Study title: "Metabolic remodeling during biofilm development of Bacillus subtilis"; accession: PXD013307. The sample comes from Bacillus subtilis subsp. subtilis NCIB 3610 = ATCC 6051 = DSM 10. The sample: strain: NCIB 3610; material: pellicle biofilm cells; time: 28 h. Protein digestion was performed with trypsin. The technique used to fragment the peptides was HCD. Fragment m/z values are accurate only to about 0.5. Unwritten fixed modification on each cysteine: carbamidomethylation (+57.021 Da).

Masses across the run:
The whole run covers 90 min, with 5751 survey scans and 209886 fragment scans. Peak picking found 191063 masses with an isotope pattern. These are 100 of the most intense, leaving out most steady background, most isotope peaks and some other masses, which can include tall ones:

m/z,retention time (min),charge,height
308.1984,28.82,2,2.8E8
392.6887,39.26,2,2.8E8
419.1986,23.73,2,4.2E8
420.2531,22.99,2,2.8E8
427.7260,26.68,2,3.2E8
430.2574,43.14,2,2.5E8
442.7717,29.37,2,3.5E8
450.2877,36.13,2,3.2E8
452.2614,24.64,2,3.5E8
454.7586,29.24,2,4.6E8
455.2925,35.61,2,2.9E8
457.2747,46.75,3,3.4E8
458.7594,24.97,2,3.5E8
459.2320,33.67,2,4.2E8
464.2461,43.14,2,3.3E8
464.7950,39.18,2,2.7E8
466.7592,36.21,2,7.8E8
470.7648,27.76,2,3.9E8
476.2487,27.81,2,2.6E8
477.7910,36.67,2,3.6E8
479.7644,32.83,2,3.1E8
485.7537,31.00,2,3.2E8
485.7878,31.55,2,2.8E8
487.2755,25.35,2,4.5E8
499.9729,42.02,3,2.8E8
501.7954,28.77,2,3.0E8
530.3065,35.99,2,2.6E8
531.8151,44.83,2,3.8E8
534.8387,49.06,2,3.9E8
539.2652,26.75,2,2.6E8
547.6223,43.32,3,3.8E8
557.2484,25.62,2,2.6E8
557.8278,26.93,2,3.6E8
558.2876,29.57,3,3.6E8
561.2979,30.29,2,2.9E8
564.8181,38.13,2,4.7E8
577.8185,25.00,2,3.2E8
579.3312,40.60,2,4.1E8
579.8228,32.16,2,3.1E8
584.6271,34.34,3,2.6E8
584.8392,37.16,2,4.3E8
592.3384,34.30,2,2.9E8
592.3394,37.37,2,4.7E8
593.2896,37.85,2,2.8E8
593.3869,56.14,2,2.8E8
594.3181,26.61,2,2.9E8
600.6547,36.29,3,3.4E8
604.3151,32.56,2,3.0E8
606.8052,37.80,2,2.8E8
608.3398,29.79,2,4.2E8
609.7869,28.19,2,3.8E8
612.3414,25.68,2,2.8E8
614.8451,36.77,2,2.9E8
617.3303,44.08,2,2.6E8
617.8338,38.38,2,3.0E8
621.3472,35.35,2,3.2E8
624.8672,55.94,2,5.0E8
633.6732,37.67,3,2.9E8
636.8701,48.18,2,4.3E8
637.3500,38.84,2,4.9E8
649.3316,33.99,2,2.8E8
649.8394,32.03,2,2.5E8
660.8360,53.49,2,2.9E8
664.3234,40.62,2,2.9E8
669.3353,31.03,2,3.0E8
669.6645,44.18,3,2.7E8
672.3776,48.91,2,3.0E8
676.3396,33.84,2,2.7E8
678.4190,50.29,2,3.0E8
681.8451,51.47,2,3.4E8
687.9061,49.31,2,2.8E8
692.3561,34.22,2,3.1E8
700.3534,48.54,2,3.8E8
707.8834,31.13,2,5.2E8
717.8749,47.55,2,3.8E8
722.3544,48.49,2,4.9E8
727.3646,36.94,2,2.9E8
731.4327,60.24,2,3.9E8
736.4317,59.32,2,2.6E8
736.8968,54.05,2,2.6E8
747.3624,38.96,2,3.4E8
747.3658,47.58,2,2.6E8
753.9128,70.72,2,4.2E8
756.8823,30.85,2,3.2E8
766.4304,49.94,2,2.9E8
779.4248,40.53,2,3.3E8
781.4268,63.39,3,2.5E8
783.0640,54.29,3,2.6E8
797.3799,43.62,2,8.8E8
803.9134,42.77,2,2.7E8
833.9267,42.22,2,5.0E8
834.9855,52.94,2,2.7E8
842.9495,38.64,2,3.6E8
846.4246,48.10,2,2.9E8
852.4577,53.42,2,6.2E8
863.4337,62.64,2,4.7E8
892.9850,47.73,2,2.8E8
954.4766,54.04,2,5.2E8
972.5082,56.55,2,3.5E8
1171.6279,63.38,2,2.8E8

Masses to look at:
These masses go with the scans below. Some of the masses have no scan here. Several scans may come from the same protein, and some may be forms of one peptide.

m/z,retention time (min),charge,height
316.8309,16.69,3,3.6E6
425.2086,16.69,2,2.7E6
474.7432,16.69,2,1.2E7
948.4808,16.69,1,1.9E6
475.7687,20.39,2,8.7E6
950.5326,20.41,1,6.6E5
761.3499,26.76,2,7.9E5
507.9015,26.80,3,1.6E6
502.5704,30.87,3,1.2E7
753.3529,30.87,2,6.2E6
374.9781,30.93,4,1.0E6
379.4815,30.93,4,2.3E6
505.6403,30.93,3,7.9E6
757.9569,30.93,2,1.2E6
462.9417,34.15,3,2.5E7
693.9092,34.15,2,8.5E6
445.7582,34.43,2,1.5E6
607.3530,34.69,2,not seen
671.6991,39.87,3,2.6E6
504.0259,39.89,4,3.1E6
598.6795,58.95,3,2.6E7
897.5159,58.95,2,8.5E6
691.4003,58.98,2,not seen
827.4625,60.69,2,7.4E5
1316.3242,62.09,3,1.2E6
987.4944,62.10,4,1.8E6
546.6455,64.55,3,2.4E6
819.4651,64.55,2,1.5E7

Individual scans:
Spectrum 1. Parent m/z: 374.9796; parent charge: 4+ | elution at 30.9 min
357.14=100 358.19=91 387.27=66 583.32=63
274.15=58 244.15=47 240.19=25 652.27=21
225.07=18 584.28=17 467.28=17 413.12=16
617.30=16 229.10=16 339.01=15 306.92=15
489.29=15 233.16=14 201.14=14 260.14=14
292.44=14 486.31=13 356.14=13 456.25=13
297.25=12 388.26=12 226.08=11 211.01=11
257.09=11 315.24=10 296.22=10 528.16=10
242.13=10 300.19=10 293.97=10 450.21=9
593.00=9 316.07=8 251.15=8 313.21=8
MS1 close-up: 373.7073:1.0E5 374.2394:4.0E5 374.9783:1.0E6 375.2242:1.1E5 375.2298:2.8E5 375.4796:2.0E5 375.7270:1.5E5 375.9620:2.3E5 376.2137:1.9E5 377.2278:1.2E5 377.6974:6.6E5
Suggested sequence: KLANTFE[Dehydrated]KPVLVR
ID confidence: 45%
Not ruled out: KLANT[Dehydrated]FEKPVLVR (40%)
The peaks do not settle the modification site.
From: Oligopeptide transport ATP-binding protein OppD (oppD, P24136)
Fragment ions, assuming the first:
357.14=100 [?] 358.19=91 [?] 387.27=66 [y3] 583.32=63 [y5]
274.15=58 [y2] 244.15=47 [?] 240.19=25 [?] 652.27=21 [?]
225.07=18 [?] 584.28=17 [y5 13C] 467.28=17 [?] 413.12=16 [?]
617.30=16 [?] 229.10=16 [?] 339.01=15 [?] 306.92=15 [?]
489.29=15 [?] 233.16=14 [?] 201.14=14 [?] 260.14=14 [?]
292.44=14 [?] 486.31=13 [y4] 356.14=13 [y6^2+] 456.25=13 [?]
297.25=12 [?] 388.26=12 [y3 13C] 226.08=11 [?] 211.01=11 [?]
257.09=11 [y2-NH3] 315.24=10 [?] 296.22=10 [b3-NH3] 528.16=10 [b5]
242.13=10 [b2] 300.19=10 [?] 293.97=10 [?] 450.21=9 [?]
593.00=9 [y10^2+] 316.07=8 [?] 251.15=8 [?] 313.21=8 [b3]

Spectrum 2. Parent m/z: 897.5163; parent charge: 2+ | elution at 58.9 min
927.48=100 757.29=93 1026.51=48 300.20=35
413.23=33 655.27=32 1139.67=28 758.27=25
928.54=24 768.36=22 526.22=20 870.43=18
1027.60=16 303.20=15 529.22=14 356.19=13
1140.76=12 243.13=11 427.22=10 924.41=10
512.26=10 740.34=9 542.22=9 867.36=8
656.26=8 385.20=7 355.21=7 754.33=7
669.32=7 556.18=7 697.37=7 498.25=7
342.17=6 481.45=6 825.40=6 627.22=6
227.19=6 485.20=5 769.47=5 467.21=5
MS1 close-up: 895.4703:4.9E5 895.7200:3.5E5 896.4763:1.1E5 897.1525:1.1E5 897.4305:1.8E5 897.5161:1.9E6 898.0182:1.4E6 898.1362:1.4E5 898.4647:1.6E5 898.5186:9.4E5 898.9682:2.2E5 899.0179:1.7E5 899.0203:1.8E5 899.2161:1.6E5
Suggested sequence: AVELLELVGIPMPEKR
ID confidence: 99%
From: Oligopeptide transport ATP-binding protein OppD (oppD, P24136)
Fragment ions:
927.48=100 [y8] 757.29=93 [y6] 1026.51=48 [y9] 300.20=35 [b3]
413.23=33 [b4] 655.27=32 [b6] 1139.67=28 [y10] 758.27=25 [y6 13C]
928.54=24 [y8 13C] 768.36=22 [b7] 526.22=20 [b5] 870.43=18 [y7]
1027.60=16 [y9 13C] 303.20=15 [y2] 529.22=14 [y4] 356.19=13 [?]
1140.76=12 [y10 13C] 243.13=11 [?] 427.22=10 [?] 924.41=10 [b9]
512.26=10 [y4-NH3] 740.34=9 [a7 or y6-NH3] 542.22=9 [?] 867.36=8 [b8]
656.26=8 [b6 13C] 385.20=7 [a4] 355.21=7 [?] 754.33=7 [?]
669.32=7 [?] 556.18=7 [?] 697.37=7 [?] 498.25=7 [a5]
342.17=6 [?] 481.45=6 [?] 825.40=6 [?] 627.22=6 [a6]
227.19=6 [?] 485.20=5 [?] 769.47=5 [b7 13C] 467.21=5 [?]

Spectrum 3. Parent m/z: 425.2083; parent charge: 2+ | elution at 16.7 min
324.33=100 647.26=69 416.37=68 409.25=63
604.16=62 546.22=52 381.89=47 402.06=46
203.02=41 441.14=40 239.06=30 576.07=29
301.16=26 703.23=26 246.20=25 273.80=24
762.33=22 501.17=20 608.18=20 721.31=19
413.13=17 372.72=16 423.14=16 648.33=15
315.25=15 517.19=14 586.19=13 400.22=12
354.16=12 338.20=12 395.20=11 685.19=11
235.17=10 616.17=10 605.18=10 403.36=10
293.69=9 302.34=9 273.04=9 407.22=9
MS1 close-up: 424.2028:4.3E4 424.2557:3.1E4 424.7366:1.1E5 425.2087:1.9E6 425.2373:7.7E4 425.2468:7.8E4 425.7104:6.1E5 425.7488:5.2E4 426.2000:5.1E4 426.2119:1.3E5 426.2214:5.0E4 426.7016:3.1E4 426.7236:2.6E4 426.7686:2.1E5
Suggested sequence: SDTHYVK
ID confidence: 99%
From: Oligopeptide transport ATP-binding protein OppD (oppD, P24136)
Fragment ions:
324.33=100 [y5^2+] 647.26=69 [y5] 416.37=68 [parent-H2O^2+] 409.25=63 [y3]
604.16=62 [b5] 546.22=52 [y4] 381.89=47 [y6^2+] 402.06=46 [?]
203.02=41 [b2] 441.14=40 [b4] 239.06=30 [?] 576.07=29 [?]
301.16=26 [?] 703.23=26 [b6] 246.20=25 [y2] 273.80=24 [y4^2+]
762.33=22 [y6] 501.17=20 [?] 608.18=20 [?] 721.31=19 [?]
413.13=17 [a4] 372.72=16 [?] 423.14=16 [b4-H2O] 648.33=15 [y5 13C]
315.25=15 [?] 517.19=14 [?] 586.19=13 [b5-H2O] 400.22=12 [?]
354.16=12 [?] 338.20=12 [?] 395.20=11 [?] 685.19=11 [b6-H2O]
235.17=10 [?] 616.17=10 [?] 605.18=10 [b5 13C] 403.36=10 [?]
293.69=9 [?] 302.34=9 [?] 273.04=9 [?] 407.22=9 [?]

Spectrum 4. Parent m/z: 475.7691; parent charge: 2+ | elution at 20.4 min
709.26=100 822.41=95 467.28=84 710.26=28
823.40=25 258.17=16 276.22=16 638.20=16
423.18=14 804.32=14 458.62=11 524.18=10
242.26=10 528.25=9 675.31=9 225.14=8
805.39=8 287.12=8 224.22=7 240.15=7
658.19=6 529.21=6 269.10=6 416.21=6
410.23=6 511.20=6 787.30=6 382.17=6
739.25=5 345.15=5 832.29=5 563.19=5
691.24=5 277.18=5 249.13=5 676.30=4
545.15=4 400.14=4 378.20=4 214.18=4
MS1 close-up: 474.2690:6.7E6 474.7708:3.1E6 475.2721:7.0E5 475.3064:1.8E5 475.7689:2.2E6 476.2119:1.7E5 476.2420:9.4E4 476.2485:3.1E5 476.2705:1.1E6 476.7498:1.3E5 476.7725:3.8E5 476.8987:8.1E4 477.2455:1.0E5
Suggested sequence: KLANTFEK
ID confidence: 99%
From: Oligopeptide transport ATP-binding protein OppD (oppD, P24136)
Fragment ions:
709.26=100 [y6] 822.41=95 [y7] 467.28=84 [?] 710.26=28 [y6 13C]
823.40=25 [y7 13C] 258.17=16 [y2-H2O] 276.22=16 [y2] 638.20=16 [y5]
423.18=14 [y3] 804.32=14 [b7] 458.62=11 [?] 524.18=10 [y4]
242.26=10 [b2] 528.25=9 [b5] 675.31=9 [b6] 225.14=8 [b2-NH3]
805.39=8 [?] 287.12=8 [?] 224.22=7 [b2-H2O] 240.15=7 [?]
658.19=6 [?] 529.21=6 [?] 269.10=6 [?] 416.21=6 [?]
410.23=6 [b4-NH3] 511.20=6 [b5-NH3] 787.30=6 [b7-NH3] 382.17=6 [?]
739.25=5 [?] 345.15=5 [?] 832.29=5 [?] 563.19=5 [?]
691.24=5 [y6-H2O] 277.18=5 [?] 249.13=5 [?] 676.30=4 [b6 13C]
545.15=4 [?] 400.14=4 [?] 378.20=4 [?] 214.18=4 [?]

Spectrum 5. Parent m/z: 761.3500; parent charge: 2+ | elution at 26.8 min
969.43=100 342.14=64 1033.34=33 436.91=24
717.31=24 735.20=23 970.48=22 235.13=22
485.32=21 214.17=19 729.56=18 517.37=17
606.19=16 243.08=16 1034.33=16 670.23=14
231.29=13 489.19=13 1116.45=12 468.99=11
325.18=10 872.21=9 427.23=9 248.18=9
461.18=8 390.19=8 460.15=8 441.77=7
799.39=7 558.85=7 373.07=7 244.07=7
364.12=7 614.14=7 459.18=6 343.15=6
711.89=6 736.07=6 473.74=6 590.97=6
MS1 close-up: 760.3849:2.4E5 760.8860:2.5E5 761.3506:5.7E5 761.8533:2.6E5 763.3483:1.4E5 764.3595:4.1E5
Suggested sequence: VNQFPHEFSGGM[Oxidation]R
ID confidence: 99%
From: Oligopeptide transport ATP-binding protein OppD (oppD, P24136)
Fragment ions:
969.43=100 [?] 342.14=64 [b3] 1033.34=33 [y9] 436.91=24 [?]
717.31=24 [?] 735.20=23 [?] 970.48=22 [?] 235.13=22 [?]
485.32=21 [?] 214.17=19 [b2] 729.56=18 [?] 517.37=17 [y9^2+]
606.19=16 [?] 243.08=16 [?] 1034.33=16 [y9 13C] 670.23=14 [y6]
231.29=13 [?] 489.19=13 [b4] 1116.45=12 [?] 468.99=11 [y8^2+]
325.18=10 [b3-NH3] 872.21=9 [?] 427.23=9 [?] 248.18=9 [?]
461.18=8 [a4] 390.19=8 [?] 460.15=8 [?] 441.77=7 [?]
799.39=7 [y7] 558.85=7 [?] 373.07=7 [?] 244.07=7 [?]
364.12=7 [?] 614.14=7 [?] 459.18=6 [?] 343.15=6 [?]
711.89=6 [y12^2+] 736.07=6 [?] 473.74=6 [?] 590.97=6 [y10^2+]

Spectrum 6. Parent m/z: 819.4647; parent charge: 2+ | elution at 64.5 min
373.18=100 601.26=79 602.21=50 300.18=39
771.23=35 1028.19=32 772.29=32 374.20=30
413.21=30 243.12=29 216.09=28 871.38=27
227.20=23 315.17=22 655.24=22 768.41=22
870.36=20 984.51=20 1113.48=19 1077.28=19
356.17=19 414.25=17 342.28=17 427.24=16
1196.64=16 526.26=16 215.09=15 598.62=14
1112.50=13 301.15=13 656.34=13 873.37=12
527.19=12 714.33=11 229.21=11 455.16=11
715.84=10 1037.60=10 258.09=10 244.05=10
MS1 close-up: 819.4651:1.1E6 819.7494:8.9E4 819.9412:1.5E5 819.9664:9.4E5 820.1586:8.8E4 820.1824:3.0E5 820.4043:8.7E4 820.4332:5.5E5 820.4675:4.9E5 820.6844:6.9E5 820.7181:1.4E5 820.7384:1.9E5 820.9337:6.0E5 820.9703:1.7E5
Relative to scan 2, the neutral mass is about 156.10 Da lighter. Recurring here: that scan's b3, b4, b5, b6 and b7. Moved by the same mass: that scan's y4 to 373.18 (y3 here), y6 to 601.26 (y5 here), y7 to 714.33 (y6 here), y8 to 771.23 (y7 here), y9 to 870.36 (y8 here).
Suggested sequence: AVELLELVGIPMPEK
ID confidence: 99%
From: Oligopeptide transport ATP-binding protein OppD (oppD, P24136)
Fragment ions:
373.18=100 [y3] 601.26=79 [y5] 602.21=50 [?] 300.18=39 [b3]
771.23=35 [y7] 1028.19=32 [?] 772.29=32 [?] 374.20=30 [y3 13C]
413.21=30 [b4] 243.12=29 [?] 216.09=28 [?] 871.38=27 [?]
227.20=23 [?] 315.17=22 [?] 655.24=22 [b6] 768.41=22 [b7]
870.36=20 [y8] 984.51=20 [?] 1113.48=19 [?] 1077.28=19 [?]
356.17=19 [y3-NH3] 414.25=17 [?] 342.28=17 [?] 427.24=16 [?]
1196.64=16 [?] 526.26=16 [b5] 215.09=15 [?] 598.62=14 [?]
1112.50=13 [y10] 301.15=13 [?] 656.34=13 [?] 873.37=12 [?]
527.19=12 [?] 714.33=11 [y6] 229.21=11 [?] 455.16=11 [?]
715.84=10 [?] 1037.60=10 [b10] 258.09=10 [y2-H2O] 244.05=10 [?]

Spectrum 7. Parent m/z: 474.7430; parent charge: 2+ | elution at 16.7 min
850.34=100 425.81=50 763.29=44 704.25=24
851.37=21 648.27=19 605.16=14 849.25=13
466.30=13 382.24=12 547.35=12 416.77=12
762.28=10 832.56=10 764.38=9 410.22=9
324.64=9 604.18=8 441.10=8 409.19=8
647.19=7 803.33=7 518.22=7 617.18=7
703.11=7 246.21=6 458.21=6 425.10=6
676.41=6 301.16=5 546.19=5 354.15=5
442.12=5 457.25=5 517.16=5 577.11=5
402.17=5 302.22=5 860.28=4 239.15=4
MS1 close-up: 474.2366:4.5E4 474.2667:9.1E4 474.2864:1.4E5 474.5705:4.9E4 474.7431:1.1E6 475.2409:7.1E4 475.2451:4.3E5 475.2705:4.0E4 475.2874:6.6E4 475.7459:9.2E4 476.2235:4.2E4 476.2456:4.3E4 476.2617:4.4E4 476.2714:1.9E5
Compared with scan 3, this peptide measures about 99.07 Da heavier. The two peak together, so the shorter may have broken off the longer in the ion source. Shared peaks include scan 3's y3, y4, y5 and y6. Shifted by that mass: that scan's b5 to 703.11 (b6 here).
Suggested sequence: VSDTHYVK
ID confidence: 99%
From: Oligopeptide transport ATP-binding protein OppD (oppD, P24136)
Fragment ions:
850.34=100 [?] 425.81=50 [?] 763.29=44 [?] 704.25=24 [?]
851.37=21 [?] 648.27=19 [?] 605.16=14 [?] 849.25=13 [y7]
466.30=13 [?] 382.24=12 [?] 547.35=12 [?] 416.77=12 [?]
762.28=10 [y6] 832.56=10 [?] 764.38=9 [?] 410.22=9 [?]
324.64=9 [?] 604.18=8 [?] 441.10=8 [?] 409.19=8 [y3]
647.19=7 [y5] 803.33=7 [?] 518.22=7 [?] 617.18=7 [?]
703.11=7 [b6] 246.21=6 [?] 458.21=6 [?] 425.10=6 [y7^2+]
676.41=6 [?] 301.16=5 [?] 546.19=5 [y4] 354.15=5 [?]
442.12=5 [?] 457.25=5 [?] 517.16=5 [?] 577.11=5 [?]
402.17=5 [?] 302.22=5 [?] 860.28=4 [?] 239.15=4 [?]

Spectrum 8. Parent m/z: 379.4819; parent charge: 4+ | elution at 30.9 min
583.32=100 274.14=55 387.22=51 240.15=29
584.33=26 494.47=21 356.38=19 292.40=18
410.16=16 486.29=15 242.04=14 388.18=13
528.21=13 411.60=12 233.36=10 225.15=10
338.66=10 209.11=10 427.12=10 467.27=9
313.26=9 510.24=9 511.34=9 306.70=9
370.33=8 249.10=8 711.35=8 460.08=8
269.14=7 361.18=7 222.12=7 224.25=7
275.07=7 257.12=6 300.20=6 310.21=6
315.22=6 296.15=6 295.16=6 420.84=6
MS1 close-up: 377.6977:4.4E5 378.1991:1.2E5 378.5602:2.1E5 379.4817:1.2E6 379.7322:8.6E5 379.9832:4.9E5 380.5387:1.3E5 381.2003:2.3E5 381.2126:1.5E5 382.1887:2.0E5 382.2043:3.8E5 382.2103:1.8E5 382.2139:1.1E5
Suggested sequence: KLANTFEKPVLVR
ID confidence: 99%
From: Oligopeptide transport ATP-binding protein OppD (oppD, P24136)
Fragment ions:
583.32=100 [y5] 274.14=55 [y2] 387.22=51 [y3] 240.15=29 [?]
584.33=26 [y5 13C] 494.47=21 [y8^2+] 356.38=19 [y6^2+] 292.40=18 [y5^2+]
410.16=16 [b4-NH3] 486.29=15 [y4] 242.04=14 [b2] 388.18=13 [y3 13C]
528.21=13 [b5] 411.60=12 [?] 233.36=10 [?] 225.15=10 [b2-NH3]
338.66=10 [b6^2+] 209.11=10 [?] 427.12=10 [b4] 467.27=9 [?]
313.26=9 [b3] 510.24=9 [b5-H2O] 511.34=9 [?] 306.70=9 [?]
370.33=8 [?] 249.10=8 [?] 711.35=8 [y6] 460.08=8 [?]
269.14=7 [?] 361.18=7 [?] 222.12=7 [?] 224.25=7 [?]
275.07=7 [?] 257.12=6 [y2-NH3] 300.20=6 [?] 310.21=6 [?]
315.22=6 [?] 296.15=6 [b3-NH3] 295.16=6 [b3-H2O] 420.84=6 [y7^2+]

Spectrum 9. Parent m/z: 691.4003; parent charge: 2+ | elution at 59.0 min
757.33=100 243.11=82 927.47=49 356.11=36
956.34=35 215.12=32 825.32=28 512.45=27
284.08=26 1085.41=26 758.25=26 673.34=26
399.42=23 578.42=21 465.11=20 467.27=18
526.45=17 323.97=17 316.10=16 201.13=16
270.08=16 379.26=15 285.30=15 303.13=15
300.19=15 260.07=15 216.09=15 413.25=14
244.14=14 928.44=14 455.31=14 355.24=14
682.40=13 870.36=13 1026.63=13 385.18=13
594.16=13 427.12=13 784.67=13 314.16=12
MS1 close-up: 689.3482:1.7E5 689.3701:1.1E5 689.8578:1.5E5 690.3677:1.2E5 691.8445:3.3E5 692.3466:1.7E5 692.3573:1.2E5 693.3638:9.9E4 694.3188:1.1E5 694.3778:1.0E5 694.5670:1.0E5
Against scan 2, the neutral mass is about 412.23 Da lighter. Recurring here: scan 2's y2, y6, y7, y8 and y9. Moved by the same mass: that scan's b6 to 243.11 (b2 here), b7 to 356.11 (b3 here), b8 to 455.31 (b4 here).
Suggested sequence: LELVGIPMPEKR
ID confidence: 99%
From: Oligopeptide transport ATP-binding protein OppD (oppD, P24136)
Fragment ions:
757.33=100 [y6] 243.11=82 [b2] 927.47=49 [y8] 356.11=36 [b3]
956.34=35 [?] 215.12=32 [a2] 825.32=28 [?] 512.45=27 [?]
284.08=26 [?] 1085.41=26 [?] 758.25=26 [y6 13C] 673.34=26 [?]
399.42=23 [?] 578.42=21 [?] 465.11=20 [?] 467.27=18 [?]
526.45=17 [?] 323.97=17 [?] 316.10=16 [?] 201.13=16 [?]
270.08=16 [?] 379.26=15 [y6^2+] 285.30=15 [?] 303.13=15 [y2]
300.19=15 [?] 260.07=15 [?] 216.09=15 [?] 413.25=14 [?]
244.14=14 [?] 928.44=14 [y8 13C] 455.31=14 [b4] 355.24=14 [?]
682.40=13 [parent-H2O^2+] 870.36=13 [y7] 1026.63=13 [y9] 385.18=13 [?]
594.16=13 [?] 427.12=13 [?] 784.67=13 [?] 314.16=12 [?]

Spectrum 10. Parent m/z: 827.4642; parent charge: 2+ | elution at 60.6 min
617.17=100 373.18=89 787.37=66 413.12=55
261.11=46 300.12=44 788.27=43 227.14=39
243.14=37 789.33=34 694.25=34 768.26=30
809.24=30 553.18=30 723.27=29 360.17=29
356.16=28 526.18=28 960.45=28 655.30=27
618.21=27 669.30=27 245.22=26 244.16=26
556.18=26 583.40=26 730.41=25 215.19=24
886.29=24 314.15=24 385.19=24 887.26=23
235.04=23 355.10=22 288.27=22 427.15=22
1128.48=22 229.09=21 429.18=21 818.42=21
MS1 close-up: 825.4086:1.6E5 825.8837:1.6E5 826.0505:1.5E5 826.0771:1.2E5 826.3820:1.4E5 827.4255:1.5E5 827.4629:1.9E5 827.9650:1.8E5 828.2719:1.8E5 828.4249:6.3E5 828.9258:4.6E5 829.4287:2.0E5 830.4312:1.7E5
Relative to scan 6, this peptide measures about 16.00 Da heavier. Shared peaks include scan 6's b3, b4, b5, b6, b7 and y3. Shifted by that mass: scan 6's y5 to 617.17, y6 to 730.41, y7 to 787.37, y8 to 886.29, y10 to 1128.48.
Suggested sequence: AVELLELVGIPM[Oxidation]PEK
ID confidence: 99%
From: Oligopeptide transport ATP-binding protein OppD (oppD, P24136)
Fragment ions:
617.17=100 [y5] 373.18=89 [y3] 787.37=66 [y7] 413.12=55 [b4]
261.11=46 [?] 300.12=44 [b3] 788.27=43 [y7 13C] 227.14=39 [?]
243.14=37 [?] 789.33=34 [?] 694.25=34 [?] 768.26=30 [b7]
809.24=30 [?] 553.18=30 [?] 723.27=29 [?] 360.17=29 [?]
356.16=28 [y3-NH3] 526.18=28 [b5] 960.45=28 [?] 655.30=27 [b6]
618.21=27 [y5 13C] 669.30=27 [?] 245.22=26 [?] 244.16=26 [?]
556.18=26 [?] 583.40=26 [?] 730.41=25 [y6] 215.19=24 [?]
886.29=24 [y8] 314.15=24 [?] 385.19=24 [a4] 887.26=23 [?]
235.04=23 [?] 355.10=22 [y3-H2O] 288.27=22 [?] 427.15=22 [?]
1128.48=22 [y10] 229.09=21 [?] 429.18=21 [?] 818.42=21 [parent-H2O^2+]

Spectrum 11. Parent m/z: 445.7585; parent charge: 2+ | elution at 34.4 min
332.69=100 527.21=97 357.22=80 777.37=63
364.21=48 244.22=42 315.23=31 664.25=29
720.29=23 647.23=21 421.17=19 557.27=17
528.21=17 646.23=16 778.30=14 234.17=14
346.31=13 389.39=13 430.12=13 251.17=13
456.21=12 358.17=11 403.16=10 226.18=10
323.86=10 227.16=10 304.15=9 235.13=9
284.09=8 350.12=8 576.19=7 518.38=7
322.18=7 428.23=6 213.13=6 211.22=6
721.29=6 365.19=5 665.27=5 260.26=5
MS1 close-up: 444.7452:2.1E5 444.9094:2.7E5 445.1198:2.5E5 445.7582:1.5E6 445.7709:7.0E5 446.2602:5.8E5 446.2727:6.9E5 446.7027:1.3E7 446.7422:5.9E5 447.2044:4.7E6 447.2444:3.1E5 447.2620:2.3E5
Suggested sequence: LLHPDAPK
ID confidence: 99%
From: Oligopeptide transport ATP-binding protein OppD (oppD, P24136)
Fragment ions:
332.69=100 [y6^2+] 527.21=97 [y5] 357.22=80 [?] 777.37=63 [y7]
364.21=48 [b3] 244.22=42 [y2] 315.23=31 [y3] 664.25=29 [y6]
720.29=23 [?] 647.23=21 [b6 or y6-NH3] 421.17=19 [?] 557.27=17 [?]
528.21=17 [y5 13C] 646.23=16 [y6-H2O] 778.30=14 [y7 13C] 234.17=14 [?]
346.31=13 [?] 389.39=13 [y7^2+] 430.12=13 [y4] 251.17=13 [?]
456.21=12 [?] 358.17=11 [?] 403.16=10 [?] 226.18=10 [y2-H2O]
323.86=10 [?] 227.16=10 [b2] 304.15=9 [?] 235.13=9 [?]
284.09=8 [?] 350.12=8 [?] 576.19=7 [b5] 518.38=7 [?]
322.18=7 [?] 428.23=6 [?] 213.13=6 [?] 211.22=6 [?]
721.29=6 [?] 365.19=5 [b3 13C] 665.27=5 [y6 13C] 260.26=5 [?]

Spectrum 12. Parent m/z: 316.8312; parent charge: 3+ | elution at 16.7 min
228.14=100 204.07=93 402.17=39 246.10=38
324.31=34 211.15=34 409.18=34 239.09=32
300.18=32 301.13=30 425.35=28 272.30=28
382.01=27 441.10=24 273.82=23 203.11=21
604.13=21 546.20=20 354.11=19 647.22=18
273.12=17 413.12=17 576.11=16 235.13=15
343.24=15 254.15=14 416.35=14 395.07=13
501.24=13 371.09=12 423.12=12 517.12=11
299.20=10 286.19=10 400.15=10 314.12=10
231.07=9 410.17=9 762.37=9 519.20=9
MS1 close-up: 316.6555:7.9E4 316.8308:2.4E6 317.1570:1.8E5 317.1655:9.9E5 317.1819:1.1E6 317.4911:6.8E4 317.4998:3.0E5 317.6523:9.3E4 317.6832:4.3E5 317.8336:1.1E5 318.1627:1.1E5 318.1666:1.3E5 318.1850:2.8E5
The same neutral mass as scan 7, in a different charge state and at about the same time. The peaks in common include that scan's y3, y4, y5, y6 and y7^2+.
Suggested sequence: VSDTHYVK
ID confidence: 99%
From: Oligopeptide transport ATP-binding protein OppD (oppD, P24136)
Fragment ions:
228.14=100 [y2-H2O] 204.07=93 [?] 402.17=39 [b7^2+] 246.10=38 [y2]
324.31=34 [y5^2+] 211.15=34 [?] 409.18=34 [y3] 239.09=32 [?]
300.18=32 [?] 301.13=30 [?] 425.35=28 [y7^2+] 272.30=28 [?]
382.01=27 [y6^2+] 441.10=24 [?] 273.82=23 [y4^2+] 203.11=21 [?]
604.13=21 [?] 546.20=20 [y4] 354.11=19 [?] 647.22=18 [y5]
273.12=17 [?] 413.12=17 [?] 576.11=16 [?] 235.13=15 [?]
343.24=15 [b6-H2O^2+] 254.15=14 [?] 416.35=14 [?] 395.07=13 [?]
501.24=13 [?] 371.09=12 [?] 423.12=12 [?] 517.12=11 [?]
299.20=10 [?] 286.19=10 [?] 400.15=10 [?] 314.12=10 [?]
231.07=9 [?] 410.17=9 [y3 13C] 762.37=9 [y6] 519.20=9 [?]

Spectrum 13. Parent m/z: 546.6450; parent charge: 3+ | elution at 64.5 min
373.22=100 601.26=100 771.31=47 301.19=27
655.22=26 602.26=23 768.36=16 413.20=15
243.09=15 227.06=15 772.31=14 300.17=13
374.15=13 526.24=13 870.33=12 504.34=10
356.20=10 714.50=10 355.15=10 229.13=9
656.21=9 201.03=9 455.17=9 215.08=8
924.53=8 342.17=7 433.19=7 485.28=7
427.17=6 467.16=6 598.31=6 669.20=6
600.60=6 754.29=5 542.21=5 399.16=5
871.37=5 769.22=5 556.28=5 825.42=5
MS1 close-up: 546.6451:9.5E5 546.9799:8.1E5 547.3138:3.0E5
The same neutral mass as scan 6, in a different charge state and at about the same time. Recurring here: that scan's b4, b5, b6, b7, y3, y5, y7 and y8.
Suggested sequence: AVELLELVGIPMPEK
ID confidence: 99%
From: Oligopeptide transport ATP-binding protein OppD (oppD, P24136)
Fragment ions:
373.22=100 [y3] 601.26=100 [y5] 771.31=47 [y7] 301.19=27 [y5^2+]
655.22=26 [b6] 602.26=23 [y5 13C] 768.36=16 [b7] 413.20=15 [b4]
243.09=15 [?] 227.06=15 [?] 772.31=14 [y7 13C] 300.17=13 [b3]
374.15=13 [y3 13C] 526.24=13 [b5] 870.33=12 [y8] 504.34=10 [y4]
356.20=10 [y3-NH3] 714.50=10 [?] 355.15=10 [y3-H2O] 229.13=9 [?]
656.21=9 [b6 13C] 201.03=9 [?] 455.17=9 [?] 215.08=8 [?]
924.53=8 [b9] 342.17=7 [?] 433.19=7 [?] 485.28=7 [?]
427.17=6 [?] 467.16=6 [?] 598.31=6 [?] 669.20=6 [?]
600.60=6 [?] 754.29=5 [y7-NH3] 542.21=5 [?] 399.16=5 [?]
871.37=5 [y8 13C] 769.22=5 [b7 13C] 556.28=5 [?] 825.42=5 [?]

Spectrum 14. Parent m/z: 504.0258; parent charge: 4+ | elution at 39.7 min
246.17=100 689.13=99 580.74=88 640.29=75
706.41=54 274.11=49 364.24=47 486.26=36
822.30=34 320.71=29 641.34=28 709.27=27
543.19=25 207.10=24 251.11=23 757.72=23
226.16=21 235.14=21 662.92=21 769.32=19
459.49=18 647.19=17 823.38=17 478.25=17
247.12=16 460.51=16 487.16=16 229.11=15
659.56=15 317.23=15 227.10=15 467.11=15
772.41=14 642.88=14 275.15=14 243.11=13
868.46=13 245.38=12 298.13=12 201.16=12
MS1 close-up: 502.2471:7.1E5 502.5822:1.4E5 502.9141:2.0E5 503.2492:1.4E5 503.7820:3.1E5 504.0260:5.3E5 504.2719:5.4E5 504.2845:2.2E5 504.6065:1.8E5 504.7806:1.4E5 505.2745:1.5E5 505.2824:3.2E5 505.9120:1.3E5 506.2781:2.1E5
Suggested sequence: SWLLHPDAPKVEPPEAVK
ID confidence: 99%
From: Oligopeptide transport ATP-binding protein OppD (oppD, P24136)
Fragment ions:
246.17=100 [y2] 689.13=99 [y13^2+] 580.74=88 [y16^3+] 640.29=75 [y6]
706.41=54 [?] 274.11=49 [b2] 364.24=47 [?] 486.26=36 [?]
822.30=34 [?] 320.71=29 [y6^2+] 641.34=28 [y6 13C] 709.27=27 [?]
543.19=25 [y5] 207.10=24 [?] 251.11=23 [?] 757.72=23 [?]
226.16=21 [?] 235.14=21 [?] 662.92=21 [?] 769.32=19 [y7]
459.49=18 [?] 647.19=17 [?] 823.38=17 [?] 478.25=17 [?]
247.12=16 [?] 460.51=16 [?] 487.16=16 [?] 229.11=15 [y2-NH3]
659.56=15 [?] 317.23=15 [y3] 227.10=15 [?] 467.11=15 [?]
772.41=14 [?] 642.88=14 [y17^3+] 275.15=14 [?] 243.11=13 [?]
868.46=13 [y8] 245.38=12 [?] 298.13=12 [?] 201.16=12 [?]

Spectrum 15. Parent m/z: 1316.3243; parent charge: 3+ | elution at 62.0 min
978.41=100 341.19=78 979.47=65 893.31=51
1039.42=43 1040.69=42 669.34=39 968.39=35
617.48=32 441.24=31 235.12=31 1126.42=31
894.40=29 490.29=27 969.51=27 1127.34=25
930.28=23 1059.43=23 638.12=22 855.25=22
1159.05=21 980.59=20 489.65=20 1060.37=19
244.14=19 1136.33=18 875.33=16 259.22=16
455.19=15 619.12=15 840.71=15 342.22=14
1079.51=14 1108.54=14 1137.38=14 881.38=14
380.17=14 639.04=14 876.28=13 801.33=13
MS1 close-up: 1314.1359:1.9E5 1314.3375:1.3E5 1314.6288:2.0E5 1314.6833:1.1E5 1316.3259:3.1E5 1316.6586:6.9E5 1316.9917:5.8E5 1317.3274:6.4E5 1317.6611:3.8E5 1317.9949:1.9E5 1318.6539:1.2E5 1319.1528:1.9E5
Suggested sequence: HPYTWGLLASMPTLESSGEEELTAIPGTPPDLTNPPK
ID confidence: 90%
From: Oligopeptide transport ATP-binding protein OppD (oppD, P24136)
Fragment ions:
978.41=100 [y9] 341.19=78 [y3] 979.47=65 [y9 13C] 893.31=51 [b16^2+]
1039.42=43 [b9] 1040.69=42 [?] 669.34=39 [y6] 968.39=35 [b8]
617.48=32 [y12^2+] 441.24=31 [y8^2+] 235.12=31 [b2] 1126.42=31 [b10]
894.40=29 [?] 490.29=27 [?] 969.51=27 [b8 13C] 1127.34=25 [b10 13C]
930.28=23 [?] 1059.43=23 [?] 638.12=22 [?] 855.25=22 [b7]
1159.05=21 [?] 980.59=20 [?] 489.65=20 [y9^2+] 1060.37=19 [?]
244.14=19 [y2] 1136.33=18 [y11] 875.33=16 [?] 259.22=16 [?]
455.19=15 [y4] 619.12=15 [?] 840.71=15 [?] 342.22=14 [?]
1079.51=14 [y10] 1108.54=14 [b10-H2O] 1137.38=14 [y11 13C] 881.38=14 [y8]
380.17=14 [b3-H2O] 639.04=14 [?] 876.28=13 [?] 801.33=13 [?]

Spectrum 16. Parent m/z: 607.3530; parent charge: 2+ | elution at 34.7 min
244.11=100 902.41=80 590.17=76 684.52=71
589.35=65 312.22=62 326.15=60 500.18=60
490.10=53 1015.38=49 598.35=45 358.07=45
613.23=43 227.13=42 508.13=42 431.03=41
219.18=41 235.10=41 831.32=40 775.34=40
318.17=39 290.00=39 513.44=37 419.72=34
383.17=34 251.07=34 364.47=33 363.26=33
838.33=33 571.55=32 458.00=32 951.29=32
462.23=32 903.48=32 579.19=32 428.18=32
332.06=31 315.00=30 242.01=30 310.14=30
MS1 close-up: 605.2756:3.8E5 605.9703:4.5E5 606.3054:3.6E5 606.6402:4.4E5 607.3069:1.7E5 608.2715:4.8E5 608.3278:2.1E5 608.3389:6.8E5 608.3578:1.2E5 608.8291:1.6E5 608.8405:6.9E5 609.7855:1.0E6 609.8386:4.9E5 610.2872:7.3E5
Suggested sequence: VVIAM[Oxidation]ALAANPK
ID confidence: 95%
From: Oligopeptide transport ATP-binding protein OppD (oppD, P24136)
Fragment ions:
244.11=100 [y2] 902.41=80 [y9] 590.17=76 [?] 684.52=71 [?]
589.35=65 [?] 312.22=62 [b3] 326.15=60 [?] 500.18=60 [y5]
490.10=53 [?] 1015.38=49 [y10] 598.35=45 [parent-H2O^2+] 358.07=45 [y3]
613.23=43 [y6] 227.13=42 [?] 508.13=42 [?] 431.03=41 [?]
219.18=41 [?] 235.10=41 [?] 831.32=40 [y8] 775.34=40 [?]
318.17=39 [?] 290.00=39 [?] 513.44=37 [?] 419.72=34 [?]
383.17=34 [b4] 251.07=34 [?] 364.47=33 [?] 363.26=33 [?]
838.33=33 [?] 571.55=32 [?] 458.00=32 [?] 951.29=32 [?]
462.23=32 [?] 903.48=32 [y9 13C] 579.19=32 [?] 428.18=32 [?]
332.06=31 [?] 315.00=30 [?] 242.01=30 [?] 310.14=30 [?]

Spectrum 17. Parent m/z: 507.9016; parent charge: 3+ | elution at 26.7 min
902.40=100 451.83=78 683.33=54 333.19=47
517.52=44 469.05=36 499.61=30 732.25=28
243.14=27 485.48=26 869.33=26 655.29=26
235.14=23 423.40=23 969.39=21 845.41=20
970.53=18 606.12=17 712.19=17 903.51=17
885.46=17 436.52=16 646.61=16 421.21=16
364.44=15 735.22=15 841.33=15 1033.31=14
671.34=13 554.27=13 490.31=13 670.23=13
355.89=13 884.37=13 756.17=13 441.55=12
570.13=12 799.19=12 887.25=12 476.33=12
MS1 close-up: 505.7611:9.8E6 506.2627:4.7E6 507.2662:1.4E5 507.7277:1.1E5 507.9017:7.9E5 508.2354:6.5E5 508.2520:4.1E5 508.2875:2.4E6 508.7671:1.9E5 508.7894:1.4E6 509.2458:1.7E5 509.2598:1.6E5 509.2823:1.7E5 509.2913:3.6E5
Same neutral mass as scan 5, in a different charge state and at about the same time. The peaks in common include that scan's y6, y7, y8^2+, y9, y9^2+ and y12^2+.
Suggested sequence: VNQFPHEFSGGM[Oxidation]R
ID confidence: 98%
From: Oligopeptide transport ATP-binding protein OppD (oppD, P24136)
Fragment ions:
902.40=100 [?] 451.83=78 [?] 683.33=54 [?] 333.19=47 [?]
517.52=44 [y9^2+] 469.05=36 [y8^2+] 499.61=30 [?] 732.25=28 [?]
243.14=27 [?] 485.48=26 [?] 869.33=26 [?] 655.29=26 [y11^2+]
235.14=23 [?] 423.40=23 [?] 969.39=21 [?] 845.41=20 [?]
970.53=18 [?] 606.12=17 [?] 712.19=17 [y12^2+] 903.51=17 [?]
885.46=17 [?] 436.52=16 [?] 646.61=16 [?] 421.21=16 [?]
364.44=15 [?] 735.22=15 [?] 841.33=15 [?] 1033.31=14 [y9]
671.34=13 [?] 554.27=13 [?] 490.31=13 [?] 670.23=13 [y6]
355.89=13 [?] 884.37=13 [?] 756.17=13 [?] 441.55=12 [?]
570.13=12 [?] 799.19=12 [y7] 887.25=12 [?] 476.33=12 [?]

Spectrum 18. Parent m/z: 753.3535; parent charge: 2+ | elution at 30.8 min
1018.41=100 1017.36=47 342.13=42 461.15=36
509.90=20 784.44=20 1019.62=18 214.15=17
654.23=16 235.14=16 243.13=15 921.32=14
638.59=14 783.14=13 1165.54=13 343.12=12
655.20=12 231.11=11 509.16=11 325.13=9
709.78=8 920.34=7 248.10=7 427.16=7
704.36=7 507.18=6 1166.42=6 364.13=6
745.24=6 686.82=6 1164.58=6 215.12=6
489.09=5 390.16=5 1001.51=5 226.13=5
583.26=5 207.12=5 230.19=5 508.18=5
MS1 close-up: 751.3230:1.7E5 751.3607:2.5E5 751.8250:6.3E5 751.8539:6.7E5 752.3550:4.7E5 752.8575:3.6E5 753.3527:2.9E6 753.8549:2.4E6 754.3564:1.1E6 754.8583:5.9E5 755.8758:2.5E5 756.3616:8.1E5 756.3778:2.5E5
Relative to scan 17, the neutral mass is about 15.99 Da lighter. Moved by the same mass, divided by the ion's charge: that scan's y6 to 654.23, y7 to 783.14, y9 to 1017.36, y9^2+ to 509.16.
Suggested sequence: VNQFPHEFSGGMR
ID confidence: 99%
From: Oligopeptide transport ATP-binding protein OppD (oppD, P24136)
Fragment ions:
1018.41=100 [?] 1017.36=47 [y9] 342.13=42 [b3] 461.15=36 [a4 or y8^2+]
509.90=20 [?] 784.44=20 [?] 1019.62=18 [?] 214.15=17 [b2]
654.23=16 [y6] 235.14=16 [?] 243.13=15 [?] 921.32=14 [?]
638.59=14 [?] 783.14=13 [y7] 1165.54=13 [?] 343.12=12 [?]
655.20=12 [?] 231.11=11 [?] 509.16=11 [y9^2+] 325.13=9 [b3-NH3]
709.78=8 [?] 920.34=7 [y8] 248.10=7 [?] 427.16=7 [?]
704.36=7 [?] 507.18=6 [y5] 1166.42=6 [?] 364.13=6 [?]
745.24=6 [?] 686.82=6 [?] 1164.58=6 [y10] 215.12=6 [?]
489.09=5 [?] 390.16=5 [?] 1001.51=5 [?] 226.13=5 [?]
583.26=5 [y10^2+] 207.12=5 [?] 230.19=5 [?] 508.18=5 [?]

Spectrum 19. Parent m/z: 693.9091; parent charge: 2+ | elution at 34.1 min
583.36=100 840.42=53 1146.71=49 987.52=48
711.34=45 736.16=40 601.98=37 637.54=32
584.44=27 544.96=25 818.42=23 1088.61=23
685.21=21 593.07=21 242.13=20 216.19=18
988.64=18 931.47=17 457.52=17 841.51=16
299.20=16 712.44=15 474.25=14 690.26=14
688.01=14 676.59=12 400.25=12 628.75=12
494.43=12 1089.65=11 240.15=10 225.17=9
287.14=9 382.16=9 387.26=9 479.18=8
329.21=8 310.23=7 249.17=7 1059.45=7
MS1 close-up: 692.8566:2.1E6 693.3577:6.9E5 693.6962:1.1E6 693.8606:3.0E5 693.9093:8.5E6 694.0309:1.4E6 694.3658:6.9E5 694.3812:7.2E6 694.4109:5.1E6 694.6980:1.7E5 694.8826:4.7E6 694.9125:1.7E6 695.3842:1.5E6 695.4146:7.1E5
Relative to scan 8, this peptide measures about 128.09 Da lighter. The peaks in common include that scan's y3, y5, y6 and y8^2+. Shifted by that mass: scan 8's b4 to 299.20 (b3 here), b5 to 400.25 (b4 here).
Suggested sequence: LANTFEKPVLVR
ID confidence: 99%
From: Oligopeptide transport ATP-binding protein OppD (oppD, P24136)
Fragment ions:
583.36=100 [y5] 840.42=53 [y7] 1146.71=49 [?] 987.52=48 [y8]
711.34=45 [y6] 736.16=40 [?] 601.98=37 [y10^2+] 637.54=32 [y11^2+]
584.44=27 [y5 13C] 544.96=25 [y9^2+] 818.42=23 [?] 1088.61=23 [y9]
685.21=21 [?] 593.07=21 [?] 242.13=20 [?] 216.19=18 [?]
988.64=18 [y8 13C] 931.47=17 [?] 457.52=17 [?] 841.51=16 [y7 13C]
299.20=16 [b3] 712.44=15 [y6 13C] 474.25=14 [?] 690.26=14 [?]
688.01=14 [?] 676.59=12 [?] 400.25=12 [b4] 628.75=12 [?]
494.43=12 [y8^2+] 1089.65=11 [y9 13C] 240.15=10 [?] 225.17=9 [?]
287.14=9 [?] 382.16=9 [b4-H2O] 387.26=9 [y3] 479.18=8 [?]
329.21=8 [?] 310.23=7 [?] 249.17=7 [?] 1059.45=7 [?]

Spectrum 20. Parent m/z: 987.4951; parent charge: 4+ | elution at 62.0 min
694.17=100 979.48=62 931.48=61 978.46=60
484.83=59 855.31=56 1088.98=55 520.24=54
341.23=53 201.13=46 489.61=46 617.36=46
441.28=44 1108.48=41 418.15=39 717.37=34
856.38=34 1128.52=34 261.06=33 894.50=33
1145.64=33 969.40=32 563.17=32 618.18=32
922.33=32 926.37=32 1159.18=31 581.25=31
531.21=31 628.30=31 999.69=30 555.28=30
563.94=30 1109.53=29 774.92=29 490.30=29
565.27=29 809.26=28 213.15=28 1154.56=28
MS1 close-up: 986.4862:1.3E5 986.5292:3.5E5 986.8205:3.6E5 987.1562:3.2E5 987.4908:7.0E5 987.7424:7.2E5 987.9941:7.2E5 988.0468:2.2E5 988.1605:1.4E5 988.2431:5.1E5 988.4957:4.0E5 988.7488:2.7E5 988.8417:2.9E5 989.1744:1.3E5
The same neutral mass as scan 15, in a different charge state and at about the same time. Shared peaks include scan 15's b7, y3, y8^2+, y9 and y12^2+.
Suggested sequence: HPYTWGLLASMPTLESSGEEELTAIPGTPPDLTNPPK
ID confidence: 60%
Not ruled out: something unlisted (40%)
From: Oligopeptide transport ATP-binding protein OppD (oppD, P24136), if the peptide is right
Fragment ions:
694.17=100 [?] 979.48=62 [?] 931.48=61 [?] 978.46=60 [y9]
484.83=59 [b8^2+] 855.31=56 [b7] 1088.98=55 [?] 520.24=54 [b9^2+]
341.23=53 [y3] 201.13=46 [?] 489.61=46 [?] 617.36=46 [y12^2+]
441.28=44 [y8^2+] 1108.48=41 [?] 418.15=39 [?] 717.37=34 [?]
856.38=34 [b7 13C] 1128.52=34 [?] 261.06=33 [?] 894.50=33 [?]
1145.64=33 [?] 969.40=32 [?] 563.17=32 [?] 618.18=32 [?]
922.33=32 [?] 926.37=32 [?] 1159.18=31 [?] 581.25=31 [?]
531.21=31 [?] 628.30=31 [?] 999.69=30 [?] 555.28=30 [?]
563.94=30 [?] 1109.53=29 [?] 774.92=29 [?] 490.30=29 [?]
565.27=29 [?] 809.26=28 [?] 213.15=28 [?] 1154.56=28 [?]

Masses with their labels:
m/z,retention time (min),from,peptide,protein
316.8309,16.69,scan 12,VSDTHYVK,oppD
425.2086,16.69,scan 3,SDTHYVK,oppD
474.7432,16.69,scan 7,VSDTHYVK,oppD
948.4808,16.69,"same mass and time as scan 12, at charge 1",VSDTHYVK,oppD
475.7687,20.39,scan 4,KLANTFEK,oppD
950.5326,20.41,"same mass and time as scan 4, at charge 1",KLANTFEK,oppD
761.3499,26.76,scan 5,VNQFPHEFSGGM[Oxidation]R,oppD
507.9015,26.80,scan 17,VNQFPHEFSGGM[Oxidation]R,oppD
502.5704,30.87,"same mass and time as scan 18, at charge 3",VNQFPHEFSGGMR,oppD
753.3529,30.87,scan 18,VNQFPHEFSGGMR,oppD
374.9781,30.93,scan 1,KLANTFE[Dehydrated]KPVLVR (site uncertain),oppD
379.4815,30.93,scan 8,KLANTFEKPVLVR,oppD
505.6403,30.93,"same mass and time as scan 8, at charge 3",KLANTFEKPVLVR,oppD
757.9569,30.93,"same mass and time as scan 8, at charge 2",KLANTFEKPVLVR,oppD
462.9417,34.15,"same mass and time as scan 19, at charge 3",LANTFEKPVLVR,oppD
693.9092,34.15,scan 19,LANTFEKPVLVR,oppD
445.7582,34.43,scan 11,LLHPDAPK,oppD
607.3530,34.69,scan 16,VVIAM[Oxidation]ALAANPK,oppD
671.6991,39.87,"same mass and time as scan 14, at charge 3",SWLLHPDAPKVEPPEAVK,oppD
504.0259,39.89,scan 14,SWLLHPDAPKVEPPEAVK,oppD
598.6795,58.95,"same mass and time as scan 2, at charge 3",AVELLELVGIPMPEKR,oppD
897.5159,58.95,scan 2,AVELLELVGIPMPEKR,oppD
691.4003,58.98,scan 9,LELVGIPMPEKR,oppD
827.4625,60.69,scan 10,AVELLELVGIPM[Oxidation]PEK,oppD
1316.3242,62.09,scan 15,HPYTWGLLASMPTLESSGEEELTAIPGTPPDLTNPPK,oppD
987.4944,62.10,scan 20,HPYTWGLLASMPTLESSGEEELTAIPGTPPDLTNPPK (uncertain),"oppD, if the peptide is right"
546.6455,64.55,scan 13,AVELLELVGIPMPEK,oppD
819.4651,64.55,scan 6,AVELLELVGIPMPEK,oppD

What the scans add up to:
- Scans 1, 2, 3, 4, 5, 6, 7, 8, 9, 10, 11, 12, 13, 14, 15, 16, 17, 18 and 19: 13 peptides of Oligopeptide transport ATP-binding protein OppD (oppD, P24136). These scans cover residues 136-164, 167-178, 252-288, 313-338 and 343-355 of its 358 residues. Scan 20 may belong here too.